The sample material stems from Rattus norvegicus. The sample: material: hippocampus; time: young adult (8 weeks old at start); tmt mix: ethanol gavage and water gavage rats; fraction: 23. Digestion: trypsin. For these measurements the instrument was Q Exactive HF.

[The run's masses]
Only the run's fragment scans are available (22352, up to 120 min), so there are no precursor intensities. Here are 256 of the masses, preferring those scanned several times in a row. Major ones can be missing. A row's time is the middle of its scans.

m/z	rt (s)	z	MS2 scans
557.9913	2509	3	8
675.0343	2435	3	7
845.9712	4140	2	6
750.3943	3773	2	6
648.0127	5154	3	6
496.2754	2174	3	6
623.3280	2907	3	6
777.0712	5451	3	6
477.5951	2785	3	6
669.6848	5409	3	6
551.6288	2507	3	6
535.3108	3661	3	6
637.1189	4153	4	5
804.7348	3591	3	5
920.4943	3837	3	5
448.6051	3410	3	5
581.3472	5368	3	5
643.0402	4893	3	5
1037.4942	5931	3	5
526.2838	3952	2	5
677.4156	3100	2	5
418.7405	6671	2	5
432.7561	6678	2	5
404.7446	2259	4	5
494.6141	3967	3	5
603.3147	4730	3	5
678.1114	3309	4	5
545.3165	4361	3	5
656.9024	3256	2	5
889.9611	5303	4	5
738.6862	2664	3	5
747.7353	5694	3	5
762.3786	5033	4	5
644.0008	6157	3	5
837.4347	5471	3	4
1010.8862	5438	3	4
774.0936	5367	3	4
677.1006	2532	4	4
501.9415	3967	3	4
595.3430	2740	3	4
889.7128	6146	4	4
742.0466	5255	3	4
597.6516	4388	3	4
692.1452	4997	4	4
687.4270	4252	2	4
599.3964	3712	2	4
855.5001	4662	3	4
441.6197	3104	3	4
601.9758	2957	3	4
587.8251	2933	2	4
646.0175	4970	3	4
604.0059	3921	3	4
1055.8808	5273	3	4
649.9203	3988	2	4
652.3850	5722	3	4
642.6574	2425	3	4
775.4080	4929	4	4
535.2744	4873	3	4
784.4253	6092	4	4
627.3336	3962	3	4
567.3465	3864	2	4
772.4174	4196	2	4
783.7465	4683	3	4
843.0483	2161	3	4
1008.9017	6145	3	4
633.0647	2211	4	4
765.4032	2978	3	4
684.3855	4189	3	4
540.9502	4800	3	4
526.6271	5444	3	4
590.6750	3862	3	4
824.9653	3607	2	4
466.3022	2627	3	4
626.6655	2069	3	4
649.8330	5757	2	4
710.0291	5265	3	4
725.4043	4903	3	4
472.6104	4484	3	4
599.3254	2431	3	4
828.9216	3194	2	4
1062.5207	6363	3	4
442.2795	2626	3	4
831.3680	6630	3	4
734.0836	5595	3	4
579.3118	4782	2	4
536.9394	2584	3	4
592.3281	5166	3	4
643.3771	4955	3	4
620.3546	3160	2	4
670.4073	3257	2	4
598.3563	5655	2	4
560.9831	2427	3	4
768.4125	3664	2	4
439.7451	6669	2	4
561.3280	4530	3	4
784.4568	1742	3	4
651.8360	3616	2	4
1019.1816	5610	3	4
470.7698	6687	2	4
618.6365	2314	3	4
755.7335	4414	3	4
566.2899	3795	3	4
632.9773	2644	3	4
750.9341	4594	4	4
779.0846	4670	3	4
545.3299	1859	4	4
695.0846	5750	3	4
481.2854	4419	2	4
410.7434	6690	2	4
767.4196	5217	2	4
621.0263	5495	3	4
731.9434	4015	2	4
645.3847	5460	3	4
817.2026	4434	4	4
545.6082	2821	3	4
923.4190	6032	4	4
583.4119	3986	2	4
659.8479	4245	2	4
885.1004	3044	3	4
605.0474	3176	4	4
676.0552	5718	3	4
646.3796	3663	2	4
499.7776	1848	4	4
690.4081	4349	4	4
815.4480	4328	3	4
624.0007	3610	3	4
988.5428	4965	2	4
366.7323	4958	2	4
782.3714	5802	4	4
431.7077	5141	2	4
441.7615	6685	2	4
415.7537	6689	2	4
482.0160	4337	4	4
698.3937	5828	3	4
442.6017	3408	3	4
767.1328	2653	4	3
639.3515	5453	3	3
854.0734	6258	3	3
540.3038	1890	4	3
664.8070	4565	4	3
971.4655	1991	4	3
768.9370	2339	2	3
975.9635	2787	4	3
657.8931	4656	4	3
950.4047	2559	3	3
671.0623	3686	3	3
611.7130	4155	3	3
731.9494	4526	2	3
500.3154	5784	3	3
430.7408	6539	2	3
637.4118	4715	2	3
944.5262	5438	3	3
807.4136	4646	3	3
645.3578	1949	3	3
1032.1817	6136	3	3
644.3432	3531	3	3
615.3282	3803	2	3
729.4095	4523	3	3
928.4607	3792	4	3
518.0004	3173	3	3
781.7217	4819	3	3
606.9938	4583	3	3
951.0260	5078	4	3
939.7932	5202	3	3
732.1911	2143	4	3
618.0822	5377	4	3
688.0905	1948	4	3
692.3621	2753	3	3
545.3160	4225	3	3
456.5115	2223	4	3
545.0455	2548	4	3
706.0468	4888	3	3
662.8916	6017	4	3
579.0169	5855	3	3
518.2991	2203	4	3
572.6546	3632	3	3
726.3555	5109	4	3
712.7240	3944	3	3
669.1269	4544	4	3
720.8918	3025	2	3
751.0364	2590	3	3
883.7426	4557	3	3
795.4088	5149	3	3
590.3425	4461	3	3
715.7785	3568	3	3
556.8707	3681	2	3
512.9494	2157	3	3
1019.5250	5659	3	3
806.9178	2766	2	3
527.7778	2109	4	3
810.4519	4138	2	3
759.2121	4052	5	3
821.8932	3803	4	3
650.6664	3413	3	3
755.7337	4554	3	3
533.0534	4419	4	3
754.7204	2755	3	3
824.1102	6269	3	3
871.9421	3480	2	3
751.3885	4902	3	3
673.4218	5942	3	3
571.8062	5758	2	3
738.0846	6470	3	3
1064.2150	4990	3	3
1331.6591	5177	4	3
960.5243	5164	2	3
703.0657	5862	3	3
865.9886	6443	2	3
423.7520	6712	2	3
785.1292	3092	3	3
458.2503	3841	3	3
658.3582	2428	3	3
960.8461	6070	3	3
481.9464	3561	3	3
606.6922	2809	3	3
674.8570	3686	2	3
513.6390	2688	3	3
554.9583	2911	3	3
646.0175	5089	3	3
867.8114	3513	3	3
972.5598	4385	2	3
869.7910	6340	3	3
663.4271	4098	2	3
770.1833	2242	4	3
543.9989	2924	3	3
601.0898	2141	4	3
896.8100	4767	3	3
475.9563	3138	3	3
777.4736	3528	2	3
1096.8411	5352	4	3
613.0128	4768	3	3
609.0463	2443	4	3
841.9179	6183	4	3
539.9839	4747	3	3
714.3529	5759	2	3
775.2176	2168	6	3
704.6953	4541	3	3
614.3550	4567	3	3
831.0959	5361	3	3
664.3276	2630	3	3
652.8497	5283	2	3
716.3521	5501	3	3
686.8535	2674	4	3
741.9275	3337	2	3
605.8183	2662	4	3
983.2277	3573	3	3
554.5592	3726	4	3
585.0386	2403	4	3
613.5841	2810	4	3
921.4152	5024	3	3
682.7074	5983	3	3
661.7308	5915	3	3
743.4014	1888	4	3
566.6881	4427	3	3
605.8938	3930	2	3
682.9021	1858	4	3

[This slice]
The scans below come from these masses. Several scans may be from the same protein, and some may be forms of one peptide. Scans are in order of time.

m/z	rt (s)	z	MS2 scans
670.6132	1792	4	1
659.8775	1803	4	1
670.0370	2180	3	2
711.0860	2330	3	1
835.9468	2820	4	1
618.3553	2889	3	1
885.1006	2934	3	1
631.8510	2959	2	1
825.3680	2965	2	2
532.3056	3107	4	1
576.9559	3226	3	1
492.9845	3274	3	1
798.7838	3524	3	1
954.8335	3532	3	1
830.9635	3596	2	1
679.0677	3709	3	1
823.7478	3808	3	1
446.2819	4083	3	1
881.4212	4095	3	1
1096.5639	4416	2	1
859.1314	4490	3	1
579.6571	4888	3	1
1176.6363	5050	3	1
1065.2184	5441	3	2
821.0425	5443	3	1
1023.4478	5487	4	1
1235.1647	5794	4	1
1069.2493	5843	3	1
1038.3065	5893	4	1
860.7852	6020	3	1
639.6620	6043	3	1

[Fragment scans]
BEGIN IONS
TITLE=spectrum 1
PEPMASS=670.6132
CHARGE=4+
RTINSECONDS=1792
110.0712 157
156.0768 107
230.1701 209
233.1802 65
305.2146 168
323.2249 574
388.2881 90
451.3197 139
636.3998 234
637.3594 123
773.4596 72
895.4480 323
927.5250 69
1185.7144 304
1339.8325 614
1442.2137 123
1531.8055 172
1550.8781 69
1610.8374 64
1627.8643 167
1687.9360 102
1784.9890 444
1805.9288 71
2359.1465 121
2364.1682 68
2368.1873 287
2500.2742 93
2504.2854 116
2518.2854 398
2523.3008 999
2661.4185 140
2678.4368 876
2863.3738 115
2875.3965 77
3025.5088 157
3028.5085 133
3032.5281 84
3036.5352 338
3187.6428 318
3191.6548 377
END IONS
Shortlist:
#1 [TMTpro]-FNAEEPHDK[TMTpro]ETHGQK[TMTpro] | 99%
Assigned peaks:
1784.9890	y10
895.4480	b5
636.3998	y3
305.2146	tag ion
110.0712	H immonium
451.3197	y1
637.3594	b3
1687.9360	y9
773.4596	y4
1805.9288	b10
1550.8781	y8

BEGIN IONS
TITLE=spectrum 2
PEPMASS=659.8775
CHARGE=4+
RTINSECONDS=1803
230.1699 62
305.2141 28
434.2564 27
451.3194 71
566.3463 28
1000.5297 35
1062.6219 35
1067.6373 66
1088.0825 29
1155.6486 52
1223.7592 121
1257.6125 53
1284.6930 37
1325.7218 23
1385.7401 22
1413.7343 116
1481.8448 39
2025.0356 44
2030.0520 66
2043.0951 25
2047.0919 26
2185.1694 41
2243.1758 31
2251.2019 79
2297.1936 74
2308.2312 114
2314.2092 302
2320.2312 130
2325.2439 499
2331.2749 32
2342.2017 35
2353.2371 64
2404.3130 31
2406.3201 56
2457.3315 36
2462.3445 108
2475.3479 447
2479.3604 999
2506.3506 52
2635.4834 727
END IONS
Shortlist:
#1 [TMTpro]-ESSK[TMTpro]DEEPQK[TMTpro]DK[TMTpro] | 90%
Assigned peaks:
1223.7592	y5
1413.7343	b7
451.3194	y1
1155.6486	b5
1481.8448	y7
1284.6930	b6
566.3463	y2
305.2141	tag ion
434.2564	b1
1385.7401	a7

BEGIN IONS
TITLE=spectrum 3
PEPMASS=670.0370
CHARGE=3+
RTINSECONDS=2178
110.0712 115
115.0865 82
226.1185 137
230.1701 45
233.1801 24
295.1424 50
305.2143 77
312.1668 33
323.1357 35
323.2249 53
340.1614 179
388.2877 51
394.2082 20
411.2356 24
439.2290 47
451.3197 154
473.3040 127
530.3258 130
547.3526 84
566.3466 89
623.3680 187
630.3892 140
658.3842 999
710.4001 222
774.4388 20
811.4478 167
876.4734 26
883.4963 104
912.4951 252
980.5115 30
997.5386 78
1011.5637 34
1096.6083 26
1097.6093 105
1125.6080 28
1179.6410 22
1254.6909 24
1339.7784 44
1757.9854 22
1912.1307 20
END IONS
Shortlist:
#1 [TMTpro]-PAGQPQNVTTSGDK[TMTpro] | 99%
Assigned peaks:
658.3842	b4
912.4951	y6
710.4001	y4
623.3680	y3
340.1614	internal PQN
811.4478	y5
451.3197	y1
630.3892	a4
226.1185	internal QP
530.3258	b3
473.3040	b2
883.4963	b6
566.3466	y2
997.5386	b7
305.2143	tag ion
439.2290	internal PQNV
1011.5637	y7
980.5115	b7-NH3
1125.6080	y8
1096.6083	b8
1179.6410	b9-H2O

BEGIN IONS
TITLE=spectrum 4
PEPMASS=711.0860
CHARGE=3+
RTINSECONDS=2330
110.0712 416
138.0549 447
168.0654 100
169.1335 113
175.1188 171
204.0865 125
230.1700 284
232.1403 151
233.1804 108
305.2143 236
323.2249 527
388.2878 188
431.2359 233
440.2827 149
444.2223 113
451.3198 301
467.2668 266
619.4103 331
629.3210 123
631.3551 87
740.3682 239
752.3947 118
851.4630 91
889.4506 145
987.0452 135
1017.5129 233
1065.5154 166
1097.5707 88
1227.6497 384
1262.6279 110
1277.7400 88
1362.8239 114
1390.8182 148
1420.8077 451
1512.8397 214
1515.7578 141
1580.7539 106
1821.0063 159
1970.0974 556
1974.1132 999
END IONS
Shortlist: no confident match

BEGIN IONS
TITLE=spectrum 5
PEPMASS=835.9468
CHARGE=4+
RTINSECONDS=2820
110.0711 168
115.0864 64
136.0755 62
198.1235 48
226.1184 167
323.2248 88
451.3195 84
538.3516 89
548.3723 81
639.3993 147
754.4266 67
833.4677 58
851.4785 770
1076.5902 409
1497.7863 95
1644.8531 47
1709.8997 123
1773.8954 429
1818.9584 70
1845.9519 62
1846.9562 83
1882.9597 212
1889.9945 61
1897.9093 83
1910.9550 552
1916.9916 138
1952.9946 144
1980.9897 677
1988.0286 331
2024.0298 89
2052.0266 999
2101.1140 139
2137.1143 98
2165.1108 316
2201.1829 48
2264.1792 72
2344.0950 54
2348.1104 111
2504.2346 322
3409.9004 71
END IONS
Shortlist:
#1 [TMTpro]-M[Oxidation]QSK[TMTpro]PGEDFEHAALVPQPDTSK[TMTpro] | 90%
Assigned peaks:
851.4785	y5
1910.9550	b11
1773.8954	b10
1076.5902	y7
1882.9597	a11
110.0711	H immonium
639.3993	y3
1709.8997	b10-CH4SO
1497.7863	b8
538.3516	y2
451.3195	y1
1846.9562	b11-CH4SO
754.4266	y4
833.4677	y5-H2O
2201.1829	b15-CH4SO
1644.8531	b9

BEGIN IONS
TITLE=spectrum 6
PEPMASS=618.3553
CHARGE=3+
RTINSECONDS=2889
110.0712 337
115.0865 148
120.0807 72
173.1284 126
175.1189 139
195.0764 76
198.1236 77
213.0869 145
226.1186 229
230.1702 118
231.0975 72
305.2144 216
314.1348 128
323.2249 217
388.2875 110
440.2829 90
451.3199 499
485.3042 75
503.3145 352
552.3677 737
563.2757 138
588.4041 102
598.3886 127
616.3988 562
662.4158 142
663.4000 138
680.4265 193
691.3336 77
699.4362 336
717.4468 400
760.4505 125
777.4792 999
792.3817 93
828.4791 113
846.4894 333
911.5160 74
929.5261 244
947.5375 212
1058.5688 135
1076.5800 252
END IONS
Shortlist:
#1 [TMTpro]-PTLTETEPQTK[TMTpro] | 99%
Assigned peaks:
777.4792	y4
552.3677	y2
616.3988	b3
451.3199	y1
717.4468	b4
503.3145	b2
699.4362	b4-H2O
846.4894	b5
1076.5800	b7
929.5261	b6-H2O
226.1186	internal PQ
305.2144	tag ion
947.5375	b6
680.4265	y3
213.0869	internal TE-H2O
662.4158	y3-H2O
663.4000	y3-NH3
1058.5688	b7-H2O
598.3886	b3-H2O
760.4505	y4-NH3
828.4791	b5-H2O
588.4041	a3
198.1236	internal PQ-CO
485.3042	b2-H2O
231.0975	internal TE

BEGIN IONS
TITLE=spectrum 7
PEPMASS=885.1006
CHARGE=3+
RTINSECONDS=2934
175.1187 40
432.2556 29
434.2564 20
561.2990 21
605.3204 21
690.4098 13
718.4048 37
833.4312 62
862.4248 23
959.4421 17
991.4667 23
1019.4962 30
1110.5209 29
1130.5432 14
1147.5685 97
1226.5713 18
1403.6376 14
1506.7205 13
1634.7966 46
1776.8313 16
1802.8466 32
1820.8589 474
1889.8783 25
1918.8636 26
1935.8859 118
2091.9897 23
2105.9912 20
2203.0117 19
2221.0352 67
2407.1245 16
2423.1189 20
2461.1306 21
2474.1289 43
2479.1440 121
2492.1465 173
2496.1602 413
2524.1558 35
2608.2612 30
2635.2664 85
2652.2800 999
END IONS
Shortlist:
#1 [TMTpro]-ENGIN[Deamidated]GELTSADRETAEEVSAR | 99%
Assigned peaks:
1820.8589	y17
1935.8859	y18
1147.5685	y10
833.4312	b5
1634.7966	y15
175.1187	y1
718.4048	b4
1802.8466	y17-H2O
1019.4962	b7
1110.5209	y21++
432.2556	y4
1918.8636	y18-NH3
991.4667	y9
862.4248	y8
561.2990	y5
605.3204	b3
2105.9912	y20
434.2564	b1
2203.0117	y21-NH3
959.4421	y18-H2O++
1130.5432	y10-NH3
1403.6376	y13-NH3
690.4098	a4
1506.7205	b12

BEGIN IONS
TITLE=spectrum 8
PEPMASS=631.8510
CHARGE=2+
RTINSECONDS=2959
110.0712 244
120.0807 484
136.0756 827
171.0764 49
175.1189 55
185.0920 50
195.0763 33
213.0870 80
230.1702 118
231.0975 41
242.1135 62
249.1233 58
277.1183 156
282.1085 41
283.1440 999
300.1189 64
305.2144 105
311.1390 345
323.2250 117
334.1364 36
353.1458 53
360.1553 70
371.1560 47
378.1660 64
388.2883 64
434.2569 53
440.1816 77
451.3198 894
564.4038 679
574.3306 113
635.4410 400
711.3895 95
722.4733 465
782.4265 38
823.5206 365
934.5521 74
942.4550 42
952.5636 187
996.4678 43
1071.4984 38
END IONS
Shortlist:
#1 YFETSALK[TMTpro] | 99%
Assigned peaks:
283.1440	a2
451.3198	y1
136.0756	Y immonium
564.4038	y2
120.0807	F immonium
722.4733	y4
635.4410	y3
823.5206	y5
311.1390	b2
952.5636	y6
277.1183	internal FE
305.2144	tag ion
213.0870	internal ET-H2O
440.1816	b3
934.5521	y6-H2O
360.1553	internal FET-H2O
378.1660	internal FET
249.1233	internal FE-CO
231.0975	internal ET

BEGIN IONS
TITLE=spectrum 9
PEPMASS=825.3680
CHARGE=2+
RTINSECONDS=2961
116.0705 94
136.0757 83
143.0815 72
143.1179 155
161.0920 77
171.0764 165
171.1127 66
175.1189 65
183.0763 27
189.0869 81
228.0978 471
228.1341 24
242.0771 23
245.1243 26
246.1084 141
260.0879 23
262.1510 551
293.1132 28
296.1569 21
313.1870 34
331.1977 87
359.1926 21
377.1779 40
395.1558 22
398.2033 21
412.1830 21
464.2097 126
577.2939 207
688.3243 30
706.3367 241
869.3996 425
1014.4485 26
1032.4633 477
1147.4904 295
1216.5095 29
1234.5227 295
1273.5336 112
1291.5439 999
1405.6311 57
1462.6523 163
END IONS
Shortlist:
#1 STGLGSDYYELSDSR | 99%
Assigned peaks:
1291.5439	y11
262.1510	y2
1032.4633	y8
228.0978	b3-H2O
869.3996	y7
1234.5227	y10
1147.4904	y9
706.3367	y6
577.2939	y5
171.0764	b2-H2O
143.1179	internal GL-CO
246.1084	b3
464.2097	y4
331.1977	a4
136.0757	Y immonium
189.0869	b2
161.0920	a2
171.1127	internal GL
175.1189	y1
377.1779	y3
688.3243	y6-H2O
1216.5095	y10-H2O
293.1132	internal YE
1014.4485	y8-H2O
245.1243	y2-NH3
228.1341	internal GLG
242.0771	internal GSD-H2O
260.0879	internal GSD
359.1926	b4
398.2033	b5-H2O

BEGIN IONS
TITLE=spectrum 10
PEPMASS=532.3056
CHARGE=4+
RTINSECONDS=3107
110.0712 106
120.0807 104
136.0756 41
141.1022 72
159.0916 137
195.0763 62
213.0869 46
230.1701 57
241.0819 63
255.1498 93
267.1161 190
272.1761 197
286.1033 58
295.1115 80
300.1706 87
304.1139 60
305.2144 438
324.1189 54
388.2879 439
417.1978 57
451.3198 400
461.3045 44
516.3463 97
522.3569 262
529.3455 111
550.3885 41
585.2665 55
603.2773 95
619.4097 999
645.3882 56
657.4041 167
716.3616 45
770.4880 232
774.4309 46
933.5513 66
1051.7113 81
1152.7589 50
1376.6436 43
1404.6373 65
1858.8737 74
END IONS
Shortlist:
#1 WLSSEIEETK[TMTpro]PAK[TMTpro] | 99%
Assigned peaks:
619.4097	y3
305.2144	tag ion
451.3198	y1
522.3569	y2
272.1761	a2
159.0916	W immonium
603.2773	b5
300.1706	b2
1051.7113	y4
304.1139	internal SSE
286.1033	internal SSE-H2O
417.1978	internal LSSE
585.2665	b5-H2O
1152.7589	y5
716.3616	b6

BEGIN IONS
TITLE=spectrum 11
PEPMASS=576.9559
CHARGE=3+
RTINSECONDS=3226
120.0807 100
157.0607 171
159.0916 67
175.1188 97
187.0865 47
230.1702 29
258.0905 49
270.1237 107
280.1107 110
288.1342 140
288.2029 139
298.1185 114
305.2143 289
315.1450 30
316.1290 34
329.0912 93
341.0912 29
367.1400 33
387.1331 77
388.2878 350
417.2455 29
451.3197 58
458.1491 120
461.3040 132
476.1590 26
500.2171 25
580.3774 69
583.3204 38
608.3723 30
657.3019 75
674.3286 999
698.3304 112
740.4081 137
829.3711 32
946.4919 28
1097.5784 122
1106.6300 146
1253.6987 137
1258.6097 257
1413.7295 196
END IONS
Shortlist:
#1 EWC[Carbamidomethyl]FK[TMTpro]PC[Carbamidomethyl]EIR | 99%
Assigned peaks:
674.3286	y5
305.2143	tag ion
1413.7295	y8
1106.6300	y6
288.1342	a2
288.2029	y2
740.4081	internal C[Carbamidomethyl]FK[TMTpro]
1253.6987	y7
458.1491	b3-H2O
298.1185	b2-H2O
120.0807	F immonium
175.1188	y1
387.1331	internal PC[Carbamidomethyl]E
657.3019	y5-NH3
580.3774	internal FK[TMTpro]
159.0916	W immonium
258.0905	internal PC[Carbamidomethyl]
316.1290	b2
417.2455	y3
476.1590	b3
500.2171	internal PC[Carbamidomethyl]EI

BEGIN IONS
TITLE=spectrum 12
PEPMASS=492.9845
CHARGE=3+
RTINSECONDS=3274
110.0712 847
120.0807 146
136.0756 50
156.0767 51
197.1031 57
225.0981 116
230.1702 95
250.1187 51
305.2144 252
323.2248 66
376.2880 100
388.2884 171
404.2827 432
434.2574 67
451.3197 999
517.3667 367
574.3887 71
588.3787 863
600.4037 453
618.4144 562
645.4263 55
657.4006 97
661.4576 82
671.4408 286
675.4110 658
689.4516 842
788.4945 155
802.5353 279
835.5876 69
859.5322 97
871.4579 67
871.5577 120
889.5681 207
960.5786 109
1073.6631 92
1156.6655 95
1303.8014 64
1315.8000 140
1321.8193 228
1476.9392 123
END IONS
Shortlist:
#1 [TMTpro]-VLTALSHK[TMTpro] | 99%
Assigned peaks:
451.3197	y1
588.3787	y2
110.0712	H immonium
689.4516	b4
675.4110	y3
618.4144	b3
600.4037	b3-H2O
404.2827	b1
517.3667	b2
671.4408	b4-H2O
802.5353	b5
305.2144	tag ion
889.5681	b6
788.4945	y4
1476.9392	precursor
871.5577	b6-H2O
225.0981	internal SH
960.5786	y6
376.2880	a1
859.5322	y5
657.4006	y3-H2O
1073.6631	y7
661.4576	a4
197.1031	internal SH-CO

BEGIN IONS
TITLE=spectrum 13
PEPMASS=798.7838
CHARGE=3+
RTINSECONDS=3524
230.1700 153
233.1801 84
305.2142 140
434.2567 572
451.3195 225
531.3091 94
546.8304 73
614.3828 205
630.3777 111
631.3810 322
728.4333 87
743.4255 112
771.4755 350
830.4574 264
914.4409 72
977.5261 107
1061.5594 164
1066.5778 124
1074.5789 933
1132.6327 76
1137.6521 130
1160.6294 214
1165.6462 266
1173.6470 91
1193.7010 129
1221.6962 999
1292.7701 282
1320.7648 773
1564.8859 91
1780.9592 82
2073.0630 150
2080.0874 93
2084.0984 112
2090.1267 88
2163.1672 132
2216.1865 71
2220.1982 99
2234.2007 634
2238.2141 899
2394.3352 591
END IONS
Shortlist:
#1 [TMTpro]-PEK[TMTpro]EEVPFSEYK[TMTpro] | 99%
Assigned peaks:
1221.6962	b5
1074.5789	y6
1320.7648	b6
2394.3352	precursor
1292.7701	a6
830.4574	y4
451.3195	y1
614.3828	y2
305.2142	tag ion
1193.7010	a5
743.4255	y3
977.5261	y5
531.3091	b2
1564.8859	b8
1173.6470	y7
1780.9592	b10
546.8304	b4++

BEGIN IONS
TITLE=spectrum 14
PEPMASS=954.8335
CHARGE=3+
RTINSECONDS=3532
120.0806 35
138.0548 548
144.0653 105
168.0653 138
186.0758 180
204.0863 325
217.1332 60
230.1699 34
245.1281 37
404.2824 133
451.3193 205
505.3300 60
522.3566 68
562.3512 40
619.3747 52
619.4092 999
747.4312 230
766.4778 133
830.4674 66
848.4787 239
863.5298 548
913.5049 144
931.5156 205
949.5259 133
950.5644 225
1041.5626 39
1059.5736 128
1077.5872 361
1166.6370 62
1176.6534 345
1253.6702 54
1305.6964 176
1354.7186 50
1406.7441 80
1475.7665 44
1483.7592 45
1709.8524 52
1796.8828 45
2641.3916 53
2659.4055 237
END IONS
Shortlist:
#1 [TMTpro]-VTGGQTTQVETSSESPFPAK[TMTpro], carrying O-linked sugar of composition HexNAc1 (+203.079 Da) at an undetermined site | 90%
Assigned peaks:
619.4092	y3
863.5298	y5
138.0548	HexNAc fragment oxonium
1077.5872	b8
1176.6534	b9
204.0863	HexNAc oxonium
848.4787	b6
2659.4055	Y0
747.4312	b5
950.5644	y6
931.5156	b7-H2O
451.3193	y1
186.0758	HexNAc-H2O oxonium
1305.6964	b10
168.0653	HexNAc-2H2O oxonium
949.5259	b7
766.4778	y4
404.2824	b1
1059.5736	b8-H2O
144.0653	HexNAc fragment oxonium
1406.7441	b11
522.3566	y2
830.4674	b6-H2O
1166.6370	y8
505.3300	b2
217.1332	internal PF-CO
1253.6702	y9
619.3747	b4
1709.8524	b14
1354.7186	y10
1796.8828	b15
1483.7592	y11
1475.7665	b12-H2O
562.3512	b3
245.1281	internal PF
120.0806	F immonium

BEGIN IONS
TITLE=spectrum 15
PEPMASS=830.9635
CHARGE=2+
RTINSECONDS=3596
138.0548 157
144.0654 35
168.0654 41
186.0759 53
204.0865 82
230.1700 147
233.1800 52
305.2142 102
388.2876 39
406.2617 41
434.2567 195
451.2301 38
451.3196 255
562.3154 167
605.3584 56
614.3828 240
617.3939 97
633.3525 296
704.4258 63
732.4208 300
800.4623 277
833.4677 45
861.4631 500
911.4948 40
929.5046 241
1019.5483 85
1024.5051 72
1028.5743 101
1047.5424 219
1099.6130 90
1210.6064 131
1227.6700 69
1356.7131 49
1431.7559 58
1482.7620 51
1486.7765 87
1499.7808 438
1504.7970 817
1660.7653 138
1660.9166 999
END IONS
Shortlist:
#1 [TMTpro]-EQAVEWYK[TMTpro] | 99%
Assigned peaks:
1660.9166	precursor
861.4631	b5
732.4208	b4
633.3525	b3
800.4623	y3
451.3196	y1
929.5046	y4
614.3828	y2
1047.5424	b6
434.2567	b1
562.3154	b2
1210.6064	b7
305.2142	tag ion
1028.5743	y5
1099.6130	y6
1019.5483	a6
1227.6700	y7
704.4258	a4
605.3584	a3
833.4677	a5
406.2617	a1
911.4948	y4-H2O

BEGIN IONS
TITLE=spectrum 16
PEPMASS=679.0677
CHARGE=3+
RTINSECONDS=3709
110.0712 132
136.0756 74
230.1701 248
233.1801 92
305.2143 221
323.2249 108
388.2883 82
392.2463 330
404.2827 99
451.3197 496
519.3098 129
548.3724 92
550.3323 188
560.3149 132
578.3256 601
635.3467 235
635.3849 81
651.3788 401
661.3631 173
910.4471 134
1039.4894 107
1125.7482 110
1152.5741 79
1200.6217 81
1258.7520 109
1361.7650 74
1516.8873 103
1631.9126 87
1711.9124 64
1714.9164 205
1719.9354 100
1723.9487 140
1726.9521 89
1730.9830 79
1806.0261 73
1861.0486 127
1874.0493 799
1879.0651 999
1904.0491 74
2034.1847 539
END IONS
Shortlist:
#1 [TMTpro]-VDFEDEIK[TMTpro]K[TMTpro] | 99%
Assigned peaks:
451.3197	y1
305.2143	tag ion
910.4471	b5
519.3098	b2
1125.7482	y4
1039.4894	b6
1516.8873	y7
404.2827	b1
1631.9126	y8
1152.5741	b7

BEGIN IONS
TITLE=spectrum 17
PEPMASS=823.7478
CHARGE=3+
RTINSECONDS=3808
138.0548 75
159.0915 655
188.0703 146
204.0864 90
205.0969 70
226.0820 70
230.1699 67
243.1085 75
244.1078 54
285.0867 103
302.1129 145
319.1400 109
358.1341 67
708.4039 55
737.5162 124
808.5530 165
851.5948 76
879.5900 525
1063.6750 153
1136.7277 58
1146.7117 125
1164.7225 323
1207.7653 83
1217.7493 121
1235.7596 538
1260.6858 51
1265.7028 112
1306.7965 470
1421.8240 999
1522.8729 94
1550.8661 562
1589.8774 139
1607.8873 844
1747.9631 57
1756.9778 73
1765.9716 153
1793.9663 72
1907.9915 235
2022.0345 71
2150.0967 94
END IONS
Shortlist:
#1 [TMTpro]-K[TMTpro]AAPSTAADEGWDNQNW | 99%
Assigned peaks:
1421.8240	b9
1607.8873	b11
159.0915	W immonium
1550.8661	b10
1235.7596	b7
879.5900	b3
1306.7965	b8
1164.7225	b6
808.5530	b2
1765.9716	a12
1063.6750	b5
302.1129	y2-NH3
1589.8774	b11-H2O
1146.7117	b6-H2O
737.5162	b1
1217.7493	b7-H2O
319.1400	y2
1522.8729	a10
1207.7653	a7
851.5948	a3
243.1085	internal NQ
1793.9663	b12
205.0969	y1
358.1341	internal DNQ
1136.7277	a6
244.1078	internal GW

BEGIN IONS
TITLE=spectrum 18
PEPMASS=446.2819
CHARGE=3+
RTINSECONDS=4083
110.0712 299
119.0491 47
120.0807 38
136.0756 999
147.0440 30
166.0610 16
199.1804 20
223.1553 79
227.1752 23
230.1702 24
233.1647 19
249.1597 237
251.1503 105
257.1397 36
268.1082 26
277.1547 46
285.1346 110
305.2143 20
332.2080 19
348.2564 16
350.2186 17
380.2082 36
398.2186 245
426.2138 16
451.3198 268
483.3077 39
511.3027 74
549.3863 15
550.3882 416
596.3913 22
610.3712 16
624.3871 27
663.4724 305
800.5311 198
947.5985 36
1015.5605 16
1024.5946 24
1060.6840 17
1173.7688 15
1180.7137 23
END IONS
Shortlist:
#1 YLLFHLVK[TMTpro] | 99%
Assigned peaks:
136.0756	Y immonium
550.3882	y2
663.4724	y3
110.0712	H immonium
451.3198	y1
398.2186	internal LFH
249.1597	a2
800.5311	y4
285.1346	internal FH
251.1503	internal HL
223.1553	internal HL-CO
511.3027	internal LLFH
277.1547	b2
120.0807	F immonium
257.1397	internal FH-CO
947.5985	y5
227.1752	internal LL
305.2143	tag ion
199.1804	internal LL-CO
1060.6840	y6
350.2186	internal HLV
1173.7688	y7

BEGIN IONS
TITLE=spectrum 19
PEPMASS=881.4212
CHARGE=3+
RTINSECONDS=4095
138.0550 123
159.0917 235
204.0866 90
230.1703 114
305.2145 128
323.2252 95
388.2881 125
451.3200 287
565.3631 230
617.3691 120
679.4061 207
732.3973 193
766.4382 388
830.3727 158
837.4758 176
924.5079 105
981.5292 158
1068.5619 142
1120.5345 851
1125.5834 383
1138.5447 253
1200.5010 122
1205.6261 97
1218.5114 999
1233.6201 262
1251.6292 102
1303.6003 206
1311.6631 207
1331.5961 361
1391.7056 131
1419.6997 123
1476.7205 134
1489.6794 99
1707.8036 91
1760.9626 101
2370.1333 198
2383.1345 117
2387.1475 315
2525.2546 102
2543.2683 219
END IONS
Shortlist:
#1 [TMTpro]-RS[Phospho]SDSWDIWGSGSASNNK[TMTpro] | 20%
#2 [TMTpro]-RSS[Phospho]DSWDIWGSGSASNNK[TMTpro] | 15%
These differ only in where the modification sits.
Assigned peaks (first sequence):
1218.5114	b7
1120.5345	b7-H3PO4
766.4382	y4
1125.5834	y9
1331.5961	b8
451.3200	y1
1233.6201	b8-H3PO4
159.0917	W immonium
565.3631	y2
1311.6631	y10
679.4061	y3
1303.6003	a8
732.3973	b4-H3PO4
837.4758	y5
830.3727	b4
981.5292	y7
1068.5619	y8
1476.7205	b10-H3PO4
305.2145	tag ion
1419.6997	b9-H3PO4
1200.5010	b7-H2O
617.3691	b3-H3PO4
924.5079	y6
1707.8036	b13-H3PO4

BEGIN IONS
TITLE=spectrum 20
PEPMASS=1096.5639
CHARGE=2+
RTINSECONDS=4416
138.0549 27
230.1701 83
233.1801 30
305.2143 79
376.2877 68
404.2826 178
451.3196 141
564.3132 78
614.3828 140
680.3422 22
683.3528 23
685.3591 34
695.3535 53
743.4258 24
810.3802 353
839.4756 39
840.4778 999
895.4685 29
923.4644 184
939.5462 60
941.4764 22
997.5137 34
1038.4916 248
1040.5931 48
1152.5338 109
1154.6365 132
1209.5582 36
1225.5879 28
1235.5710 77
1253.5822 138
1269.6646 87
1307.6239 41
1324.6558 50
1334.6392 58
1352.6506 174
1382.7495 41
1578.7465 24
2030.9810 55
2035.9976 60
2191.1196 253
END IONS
Shortlist:
#1 [TMTpro]-VC[Carbamidomethyl]MDLN[Deamidated]NTVPEYK[TMTpro] | 99%
Assigned peaks:
840.4778	y4
810.3802	b4
1038.4916	b6
923.4644	b5
404.2826	b1
1352.6506	b9
451.3196	y1
614.3828	y2
1253.5822	b8
1154.6365	y7
1152.5338	b7
1269.6646	y8
305.2143	tag ion
564.3132	b2
1235.5710	b8-H2O
376.2877	a1
939.5462	y5
1334.6392	b9-H2O
695.3535	b3
1324.6558	a9
1040.5931	y6
1382.7495	y9
895.4685	a5
1225.5879	a8
743.4258	y3
1578.7465	b11

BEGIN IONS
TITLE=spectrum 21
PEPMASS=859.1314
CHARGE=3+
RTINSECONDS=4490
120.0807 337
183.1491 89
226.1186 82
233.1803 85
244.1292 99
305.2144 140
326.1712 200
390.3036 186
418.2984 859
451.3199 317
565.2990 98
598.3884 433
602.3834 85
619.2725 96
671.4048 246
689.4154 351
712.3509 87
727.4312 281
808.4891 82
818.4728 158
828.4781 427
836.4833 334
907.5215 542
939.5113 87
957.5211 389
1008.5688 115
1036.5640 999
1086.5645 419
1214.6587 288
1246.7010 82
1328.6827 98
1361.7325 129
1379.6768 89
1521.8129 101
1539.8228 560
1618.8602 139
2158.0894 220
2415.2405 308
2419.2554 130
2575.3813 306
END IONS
Shortlist:
#1 LPSSFAEPLDK[TMTpro]EETEFK[TMTpro] | 90%
Assigned peaks:
598.3884	y2
828.4781	y4
1086.5645	y6
957.5211	y5
120.0807	F immonium
451.3199	y1
2575.3813	precursor
727.4312	y3
326.1712	internal PLD
305.2144	tag ion
1618.8602	b12
619.2725	internal PSSFAE
183.1491	a2
939.5113	y5-H2O

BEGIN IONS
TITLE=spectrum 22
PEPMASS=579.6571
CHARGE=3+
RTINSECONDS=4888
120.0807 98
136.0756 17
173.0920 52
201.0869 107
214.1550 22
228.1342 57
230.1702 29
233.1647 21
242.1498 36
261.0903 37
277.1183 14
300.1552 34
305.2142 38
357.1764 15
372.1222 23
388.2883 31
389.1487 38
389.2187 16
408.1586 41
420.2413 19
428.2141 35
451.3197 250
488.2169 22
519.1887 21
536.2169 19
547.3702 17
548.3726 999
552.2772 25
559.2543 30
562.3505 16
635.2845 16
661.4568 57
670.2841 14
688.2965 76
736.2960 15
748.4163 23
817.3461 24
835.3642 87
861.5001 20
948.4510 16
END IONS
Shortlist:
#1 AEVQMEFIQLPK[TMTpro] | 99%
Assigned peaks:
548.3726	y2
451.3197	y1
201.0869	b2
120.0807	F immonium
835.3642	b7
688.2965	b6
228.1342	internal VQ
661.4568	y3
173.0920	a2
408.1586	internal MEF
305.2142	tag ion
389.1487	internal QME
261.0903	internal ME
242.1498	internal IQ
428.2141	b4
300.1552	b3
559.2543	b5
488.2169	internal EVQM
214.1550	internal IQ-CO
536.2169	internal QMEF
948.4510	b8
389.2187	internal FIQ
357.1764	internal EVQ
277.1183	internal EF
670.2841	b6-H2O

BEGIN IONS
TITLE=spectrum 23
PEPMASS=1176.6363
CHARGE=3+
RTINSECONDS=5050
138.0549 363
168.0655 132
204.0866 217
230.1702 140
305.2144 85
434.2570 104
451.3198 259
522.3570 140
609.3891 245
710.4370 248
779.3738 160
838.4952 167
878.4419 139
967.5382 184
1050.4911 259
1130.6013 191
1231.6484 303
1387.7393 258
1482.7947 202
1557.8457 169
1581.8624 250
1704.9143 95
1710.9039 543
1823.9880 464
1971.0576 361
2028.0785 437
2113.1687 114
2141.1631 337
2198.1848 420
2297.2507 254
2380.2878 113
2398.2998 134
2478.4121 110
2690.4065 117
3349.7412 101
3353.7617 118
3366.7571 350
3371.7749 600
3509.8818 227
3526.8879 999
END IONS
Shortlist:
#1 [TMTpro]-ESEEVGDK[TMTpro]VELFGLGVTYEQTSAK[TMTpro] | 99%
Assigned peaks:
1710.9039	b10
1823.9880	b11
2028.0785	b13
2198.1848	b15
1971.0576	b12
2141.1631	b14
1231.6484	y8
451.3198	y1
1050.4911	b7
1387.7393	y10
2297.2507	b16
1581.8624	b9
710.4370	y4
609.3891	y3
1482.7947	b8
1130.6013	y7
967.5382	y6
1557.8457	y12
838.4952	y5
779.3738	b4
522.3570	y2
878.4419	b5
2398.2998	b17
2690.4065	b19
2113.1687	a14
2380.2878	b17-H2O
2478.4121	y17
434.2570	b1
1704.9143	y13
305.2144	tag ion

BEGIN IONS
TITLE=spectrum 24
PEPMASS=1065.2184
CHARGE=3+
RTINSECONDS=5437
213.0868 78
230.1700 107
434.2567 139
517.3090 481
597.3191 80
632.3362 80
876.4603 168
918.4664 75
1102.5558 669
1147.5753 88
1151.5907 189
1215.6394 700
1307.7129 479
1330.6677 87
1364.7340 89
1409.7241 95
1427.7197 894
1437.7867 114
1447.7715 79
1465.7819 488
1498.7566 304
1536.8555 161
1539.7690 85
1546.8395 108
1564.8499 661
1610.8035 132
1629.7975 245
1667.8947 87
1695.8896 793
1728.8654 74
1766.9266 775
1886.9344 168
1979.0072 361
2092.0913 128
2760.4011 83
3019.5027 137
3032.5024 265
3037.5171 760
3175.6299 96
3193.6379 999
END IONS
Shortlist:
#1 [TMTpro]-EYYK[TMTpro]N[Deamidated]GTVMAPDLPEMLDLAGTR | 99%
Assigned peaks:
3193.6379	precursor
1427.7197	y13
1695.8896	b9
1766.9266	b10
1215.6394	y11
1102.5558	y10
1564.8499	b8
1465.7819	b7
517.3090	y5
1307.7129	b5
1979.0072	b12
1498.7566	y14
1629.7975	y15
1886.9344	y18
876.4603	y8
1536.8555	a8
434.2567	b1
3019.5027	b22
2092.0913	b13
1437.7867	a7
1546.8395	b8-H2O
1364.7340	b6
1667.8947	a9
1330.6677	y12
2760.4011	y22
597.3191	b2
632.3362	y6
1447.7715	b7-H2O
213.0868	internal PD
1728.8654	y16

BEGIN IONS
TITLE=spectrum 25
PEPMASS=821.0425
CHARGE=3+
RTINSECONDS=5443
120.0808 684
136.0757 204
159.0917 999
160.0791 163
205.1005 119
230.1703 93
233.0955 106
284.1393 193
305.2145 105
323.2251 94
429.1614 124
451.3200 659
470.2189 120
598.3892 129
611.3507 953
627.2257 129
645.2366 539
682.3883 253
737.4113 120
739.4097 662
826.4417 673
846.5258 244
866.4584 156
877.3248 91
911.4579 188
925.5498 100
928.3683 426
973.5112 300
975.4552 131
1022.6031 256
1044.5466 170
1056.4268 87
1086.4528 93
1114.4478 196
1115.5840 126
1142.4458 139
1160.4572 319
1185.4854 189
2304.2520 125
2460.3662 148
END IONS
Shortlist:
#1 MTPTDDTDPWWAAFSGAC[Carbamidomethyl]K[TMTpro] | 99%
Assigned peaks:
159.0917	W immonium
611.3507	y2
120.0808	F immonium
826.4417	y5
739.4097	y4
451.3200	y1
645.2366	internal PTDDTD
1160.4572	b10
973.5112	y6
682.3883	y3
284.1393	internal PW
1044.5466	y7
1142.4458	b10-H2O
1115.5840	y8
429.1614	internal PTDD
470.2189	internal PWW
205.1005	a2
233.0955	b2
305.2145	tag ion
877.3248	b8

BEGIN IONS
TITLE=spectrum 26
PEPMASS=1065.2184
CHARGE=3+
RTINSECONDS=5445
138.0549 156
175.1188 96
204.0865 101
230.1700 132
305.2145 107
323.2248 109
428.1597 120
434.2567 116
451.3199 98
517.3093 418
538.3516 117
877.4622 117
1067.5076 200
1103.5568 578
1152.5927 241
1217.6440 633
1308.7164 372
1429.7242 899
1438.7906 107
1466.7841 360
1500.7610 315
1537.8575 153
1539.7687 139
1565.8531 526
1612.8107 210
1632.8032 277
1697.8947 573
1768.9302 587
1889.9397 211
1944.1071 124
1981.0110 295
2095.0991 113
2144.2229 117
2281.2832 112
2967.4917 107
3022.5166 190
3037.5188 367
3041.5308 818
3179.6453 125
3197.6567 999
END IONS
Shortlist:
#1 [TMTpro]-EYYK[TMTpro]N[Deamidated]GTVMAPDLPEMLDLAGTR | 55%
Assigned peaks:
1217.6440	y20++
517.3093	y5
434.2567	b1
305.2145	tag ion
175.1188	y1

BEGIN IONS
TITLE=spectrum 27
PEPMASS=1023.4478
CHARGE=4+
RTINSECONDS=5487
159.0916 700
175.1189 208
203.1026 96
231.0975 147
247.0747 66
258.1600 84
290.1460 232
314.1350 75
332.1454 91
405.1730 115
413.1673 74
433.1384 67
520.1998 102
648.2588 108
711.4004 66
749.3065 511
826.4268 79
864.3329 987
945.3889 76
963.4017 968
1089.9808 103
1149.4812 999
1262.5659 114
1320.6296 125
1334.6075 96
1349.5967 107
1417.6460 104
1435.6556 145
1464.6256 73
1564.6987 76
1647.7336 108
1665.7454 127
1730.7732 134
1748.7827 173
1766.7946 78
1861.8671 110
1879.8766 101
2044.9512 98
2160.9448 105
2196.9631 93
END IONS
Shortlist:
#1 TETYDDYK[TMTpro]DETTIDDSIMDADSLWVDTQDDDR | 99%
Assigned peaks:
1149.4812	y9
864.3329	y7
963.4017	y8
159.0916	W immonium
749.3065	y6
290.1460	y2
175.1189	y1
1748.7827	b12-H2O
231.0975	b2
1435.6556	b9
1665.7454	b11
1320.6296	b8
405.1730	y3
1262.5659	y10
1861.8671	b13-H2O
648.2588	y5
1647.7336	b11-H2O
1349.5967	y11
1417.6460	b9-H2O
1089.9808	b16-H2O++
520.1998	y4
1879.8766	b13
203.1026	a2
2196.9631	b16
332.1454	b3
826.4268	internal DDYK[TMTpro]
1766.7946	b12
1564.6987	b10
945.3889	y8-H2O
314.1350	b3-H2O
1464.6256	y12
433.1384	internal MDAD
247.0747	internal MD
711.4004	internal DYK[TMTpro]

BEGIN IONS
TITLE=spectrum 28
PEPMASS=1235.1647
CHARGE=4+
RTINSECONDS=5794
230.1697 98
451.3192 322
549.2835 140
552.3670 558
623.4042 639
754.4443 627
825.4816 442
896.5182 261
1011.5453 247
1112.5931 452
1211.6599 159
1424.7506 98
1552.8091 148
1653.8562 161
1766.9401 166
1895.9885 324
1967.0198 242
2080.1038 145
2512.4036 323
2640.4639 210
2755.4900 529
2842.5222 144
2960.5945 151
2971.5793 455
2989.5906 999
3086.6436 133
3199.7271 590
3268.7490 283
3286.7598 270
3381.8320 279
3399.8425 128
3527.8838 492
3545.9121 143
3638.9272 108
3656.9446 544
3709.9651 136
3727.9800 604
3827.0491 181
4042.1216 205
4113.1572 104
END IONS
Shortlist:
#1 [TMTpro]-EDQK[TMTpro]GQEQTIEALK[TMTpro]QDSFPISLEQAVTDAAMATK[TMTpro] | 90%
Assigned peaks:
623.4042	y3
754.4443	y4
552.3670	y2
3527.8838	b23
2971.5793	b18-NH3
1112.5931	y8
825.4816	y5
451.3192	y1
3268.7490	b21-NH3
3381.8320	b22-NH3
896.5182	y6
1011.5453	y7
4042.1216	b28
1211.6599	y9
2080.1038	y17-NH3
2842.5222	y21-NH3
549.2835	b2
3709.9651	b25-NH3
3638.9272	b24-NH3
4113.1572	b29

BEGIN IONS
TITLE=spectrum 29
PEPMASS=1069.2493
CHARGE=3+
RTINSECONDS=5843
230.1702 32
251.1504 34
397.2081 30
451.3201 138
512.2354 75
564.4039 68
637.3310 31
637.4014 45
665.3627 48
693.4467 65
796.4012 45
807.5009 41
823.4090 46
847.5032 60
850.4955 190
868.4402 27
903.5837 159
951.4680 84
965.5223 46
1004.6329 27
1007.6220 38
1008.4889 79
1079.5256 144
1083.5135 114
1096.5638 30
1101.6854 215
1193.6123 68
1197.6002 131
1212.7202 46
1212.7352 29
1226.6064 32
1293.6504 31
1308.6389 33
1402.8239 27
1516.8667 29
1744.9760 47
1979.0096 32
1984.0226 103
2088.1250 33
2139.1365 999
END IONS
Shortlist:
#1 IHISDVMATDLPGLEDLGVQPTPLELK[TMTpro] | 90%
Assigned peaks:
1101.6854	y7
903.5837	y5
451.3201	y1
1083.5135	b10
512.2354	internal PGLED
564.4039	y2
693.4467	y3
665.3627	b6
1212.7202	y8-NH3
796.4012	b7
251.1504	b2
1293.6504	b12
397.2081	internal PGLE
1004.6329	y6

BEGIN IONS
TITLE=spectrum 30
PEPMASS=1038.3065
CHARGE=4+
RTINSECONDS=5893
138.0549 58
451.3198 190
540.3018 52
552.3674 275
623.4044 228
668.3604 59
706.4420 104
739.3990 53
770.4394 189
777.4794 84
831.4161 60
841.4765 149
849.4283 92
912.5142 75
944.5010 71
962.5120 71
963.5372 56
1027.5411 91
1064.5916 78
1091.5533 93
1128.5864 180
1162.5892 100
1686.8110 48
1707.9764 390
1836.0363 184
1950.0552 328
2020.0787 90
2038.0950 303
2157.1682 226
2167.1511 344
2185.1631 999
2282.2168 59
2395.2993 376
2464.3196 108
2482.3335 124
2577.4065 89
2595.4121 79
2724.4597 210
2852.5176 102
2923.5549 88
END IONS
Shortlist:
#1 [TMTpro]-GEEQTIEALK[TMTpro]QDSFPISLEQAVTDAAM[Oxidation]ATK[TMTpro] | 99%
Assigned peaks:
2185.1631	b14
1707.9764	b10
2395.2993	b16
2167.1511	b14-H2O
2038.0950	b13
552.3674	y2
623.4044	y3
2157.1682	a14
2724.4597	b19
451.3198	y1
770.4394	y4
1836.0363	b11
1128.5864	y8
841.4765	y5
2482.3335	b17
2464.3196	b17-H2O
706.4420	y4-CH4SO
2852.5176	b20
1162.5892	b8
1091.5533	b7
849.4283	b5
1027.5411	y7
2020.0787	b13-H2O
2577.4065	b18-H2O
2923.5549	b21
777.4794	y5-CH4SO
2595.4121	b18
1064.5916	y8-CH4SO
912.5142	y6
944.5010	b6-H2O
962.5120	b6
831.4161	b5-H2O
668.3604	internal PISLEQ
2282.2168	b15
963.5372	y7-CH4SO
540.3018	internal PISLE

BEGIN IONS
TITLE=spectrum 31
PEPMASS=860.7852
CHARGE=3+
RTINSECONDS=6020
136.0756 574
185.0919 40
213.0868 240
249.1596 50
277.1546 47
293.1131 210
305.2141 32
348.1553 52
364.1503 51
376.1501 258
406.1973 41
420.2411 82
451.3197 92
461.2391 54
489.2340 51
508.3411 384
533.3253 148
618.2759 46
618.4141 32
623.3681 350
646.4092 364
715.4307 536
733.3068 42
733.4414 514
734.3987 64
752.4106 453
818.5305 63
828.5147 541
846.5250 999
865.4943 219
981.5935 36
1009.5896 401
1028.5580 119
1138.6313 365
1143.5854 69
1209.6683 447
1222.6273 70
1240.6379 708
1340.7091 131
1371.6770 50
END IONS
Shortlist:
#1 [TMTpro]-DLISLYEAMPDYLEDGK[TMTpro] | 99%
Assigned peaks:
846.5250	b5
1240.6379	y8
136.0756	Y immonium
828.5147	b5-H2O
715.4307	b4-H2O
733.4414	b4
752.4106	y4
1209.6683	b8
1009.5896	b6
508.3411	y2
1138.6313	b7
646.4092	b3
623.3681	y3
376.1501	internal PDY
213.0868	internal PD
865.4943	y5
293.1131	internal YE
533.3253	b2
1340.7091	b9
1028.5580	y6
451.3197	y1
420.2411	b1
1222.6273	y8-H2O
1143.5854	y7
734.3987	y4-H2O
818.5305	a5
364.1503	internal YEA
489.2340	internal PDYL
249.1596	internal LY-CO
1371.6770	y9
277.1546	internal LY
618.2759	internal PDYLE
733.3068	internal PDYLED
406.1973	internal LYE
185.0919	internal PD-CO
981.5935	a6
618.4141	a3
305.2141	tag ion

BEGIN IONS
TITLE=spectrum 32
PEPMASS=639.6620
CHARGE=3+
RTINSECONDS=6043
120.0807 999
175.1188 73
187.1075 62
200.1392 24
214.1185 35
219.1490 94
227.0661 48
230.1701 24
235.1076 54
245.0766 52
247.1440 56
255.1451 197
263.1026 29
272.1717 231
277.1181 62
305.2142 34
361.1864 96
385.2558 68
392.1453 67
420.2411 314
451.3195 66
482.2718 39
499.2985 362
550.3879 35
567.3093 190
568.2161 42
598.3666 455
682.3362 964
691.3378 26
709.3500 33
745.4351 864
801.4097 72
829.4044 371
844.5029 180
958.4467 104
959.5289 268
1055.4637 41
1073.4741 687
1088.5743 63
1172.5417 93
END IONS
Shortlist:
#1 [TMTpro]-N[Deamidated]FDFEDVFVNIPR | 99%
Assigned peaks:
120.0807	F immonium
682.3362	b3
745.4351	y6
1073.4741	b6
598.3666	y5
829.4044	b4
499.2985	y4
420.2411	b1
959.5289	y8
272.1717	y2
255.1451	y2-NH3
567.3093	b2
844.5029	y7
958.4467	b5
361.1864	internal FVN
219.1490	internal VF-CO
1172.5417	b7
175.1188	y1
801.4097	a4
385.2558	y3
392.1453	internal DFE
1088.5743	y9
277.1181	internal FE
247.1440	internal VF
235.1076	internal FD-CO
245.0766	internal ED
227.0661	internal ED-H2O
1055.4637	b6-H2O
482.2718	y4-NH3
214.1185	internal VN
305.2142	tag ion
263.1026	internal FD

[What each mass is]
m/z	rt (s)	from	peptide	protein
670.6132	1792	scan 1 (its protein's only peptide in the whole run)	[TMTpro]-FNAEEPHDK[TMTpro]ETHGQK[TMTpro]	Peg3 (rests on one peptide)
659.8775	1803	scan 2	[TMTpro]-ESSK[TMTpro]DEEPQK[TMTpro]DK[TMTpro]	Map2
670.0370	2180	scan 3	[TMTpro]-PAGQPQNVTTSGDK[TMTpro]	Arfgap1
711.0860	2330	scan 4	no label	-
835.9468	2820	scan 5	[TMTpro]-M[Oxidation]QSK[TMTpro]PGEDFEHAALVPQPDTSK[TMTpro]	Map2
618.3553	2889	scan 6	[TMTpro]-PTLTETEPQTK[TMTpro]	Map2
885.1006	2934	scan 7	[TMTpro]-ENGIN[Deamidated]GELTSADRETAEEVSAR	Map2
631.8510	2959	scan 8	YFETSALK[TMTpro]	Map2
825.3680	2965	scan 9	STGLGSDYYELSDSR	Map2
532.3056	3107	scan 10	WLSSEIEETK[TMTpro]PAK[TMTpro]	Ndufa9
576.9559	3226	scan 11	EWC[Carbamidomethyl]FK[TMTpro]PC[Carbamidomethyl]EIR	Gda
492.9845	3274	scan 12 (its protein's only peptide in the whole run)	[TMTpro]-VLTALSHK[TMTpro]	Sh2d3c (rests on one peptide)
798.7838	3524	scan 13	[TMTpro]-PEK[TMTpro]EEVPFSEYK[TMTpro]	Map2
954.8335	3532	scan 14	[TMTpro]-VTGGQTTQVETSSESPFPAK[TMTpro] plus O-linked sugar of composition HexNAc1 (+203.079 Da), site not determined	Map2
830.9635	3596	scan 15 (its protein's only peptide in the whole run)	[TMTpro]-EQAVEWYK[TMTpro]	Spast (rests on one peptide)
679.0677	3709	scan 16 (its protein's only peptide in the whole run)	[TMTpro]-VDFEDEIK[TMTpro]K[TMTpro]	Wdr48 (rests on one peptide)
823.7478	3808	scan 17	[TMTpro]-K[TMTpro]AAPSTAADEGWDNQNW	Arfgap1
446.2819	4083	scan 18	YLLFHLVK[TMTpro]	Ndufa9
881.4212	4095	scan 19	[TMTpro]-RS[Phospho]SDSWDIWGSGSASNNK[TMTpro] (only a guess)	Arfgap1, if the peptide is right
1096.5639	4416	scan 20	[TMTpro]-VC[Carbamidomethyl]MDLN[Deamidated]NTVPEYK[TMTpro]	Gda
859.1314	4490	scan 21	LPSSFAEPLDK[TMTpro]EETEFK[TMTpro]	Map2
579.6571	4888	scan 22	AEVQMEFIQLPK[TMTpro]	Map2
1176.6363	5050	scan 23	[TMTpro]-ESEEVGDK[TMTpro]VELFGLGVTYEQTSAK[TMTpro]	Map2
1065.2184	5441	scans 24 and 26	[TMTpro]-EYYK[TMTpro]N[Deamidated]GTVMAPDLPEMLDLAGTR	Map2
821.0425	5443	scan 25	MTPTDDTDPWWAAFSGAC[Carbamidomethyl]K[TMTpro]	Acy1a (or a close relative)
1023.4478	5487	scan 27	TETYDDYK[TMTpro]DETTIDDSIMDADSLWVDTQDDDR	Map2
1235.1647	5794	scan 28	[TMTpro]-EDQK[TMTpro]GQEQTIEALK[TMTpro]QDSFPISLEQAVTDAAMATK[TMTpro]	Map2
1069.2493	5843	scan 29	IHISDVMATDLPGLEDLGVQPTPLELK[TMTpro]	Ndufa9
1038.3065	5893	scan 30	[TMTpro]-GEEQTIEALK[TMTpro]QDSFPISLEQAVTDAAM[Oxidation]ATK[TMTpro]	Map2 (or a close relative)
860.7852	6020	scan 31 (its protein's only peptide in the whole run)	[TMTpro]-DLISLYEAMPDYLEDGK[TMTpro]	Rasgrp1 (rests on one peptide)
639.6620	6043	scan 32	[TMTpro]-N[Deamidated]FDFEDVFVNIPR	Ndufa9

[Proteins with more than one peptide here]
- Scans 2, 5, 6, 7, 8, 9, 13, 14, 21, 22, 23, 24, 27, 28 and 30: 15 peptides of Microtubule-associated protein 2 (Map2, P15146). These scans cover residues 72-93, 167-205, 365-376, 431-441, 482-515, 572-579, 585-599, 778-820, 982-1005, 1197-1208 and 1360-1403 of its 1861 residues. 1 of the peptides could also come from a close relative. Scan 26 may belong here too.
- Scans 3 and 17: 2 peptides of ADP-ribosylation factor GTPase-activating protein 1 (Arfgap1, Q62848). These scans cover residues 149-162 and 399-415 of its 415 residues. Scan 19 may belong here too.
- Scans 10, 18, 29 and 32: 4 peptides of NADH dehydrogenase [ubiquinone] 1 alpha subcomplex subunit 9, mitochondrial (Ndufa9, Q5BK63). These scans cover residues 138-150, 271-278, 322-348 and 361-373 of its 377 residues.
- Scans 11 and 20: 2 peptides of Guanine deaminase (Gda, Q9WTT6). These scans cover residues 57-66 and 169-181 of its 454 residues.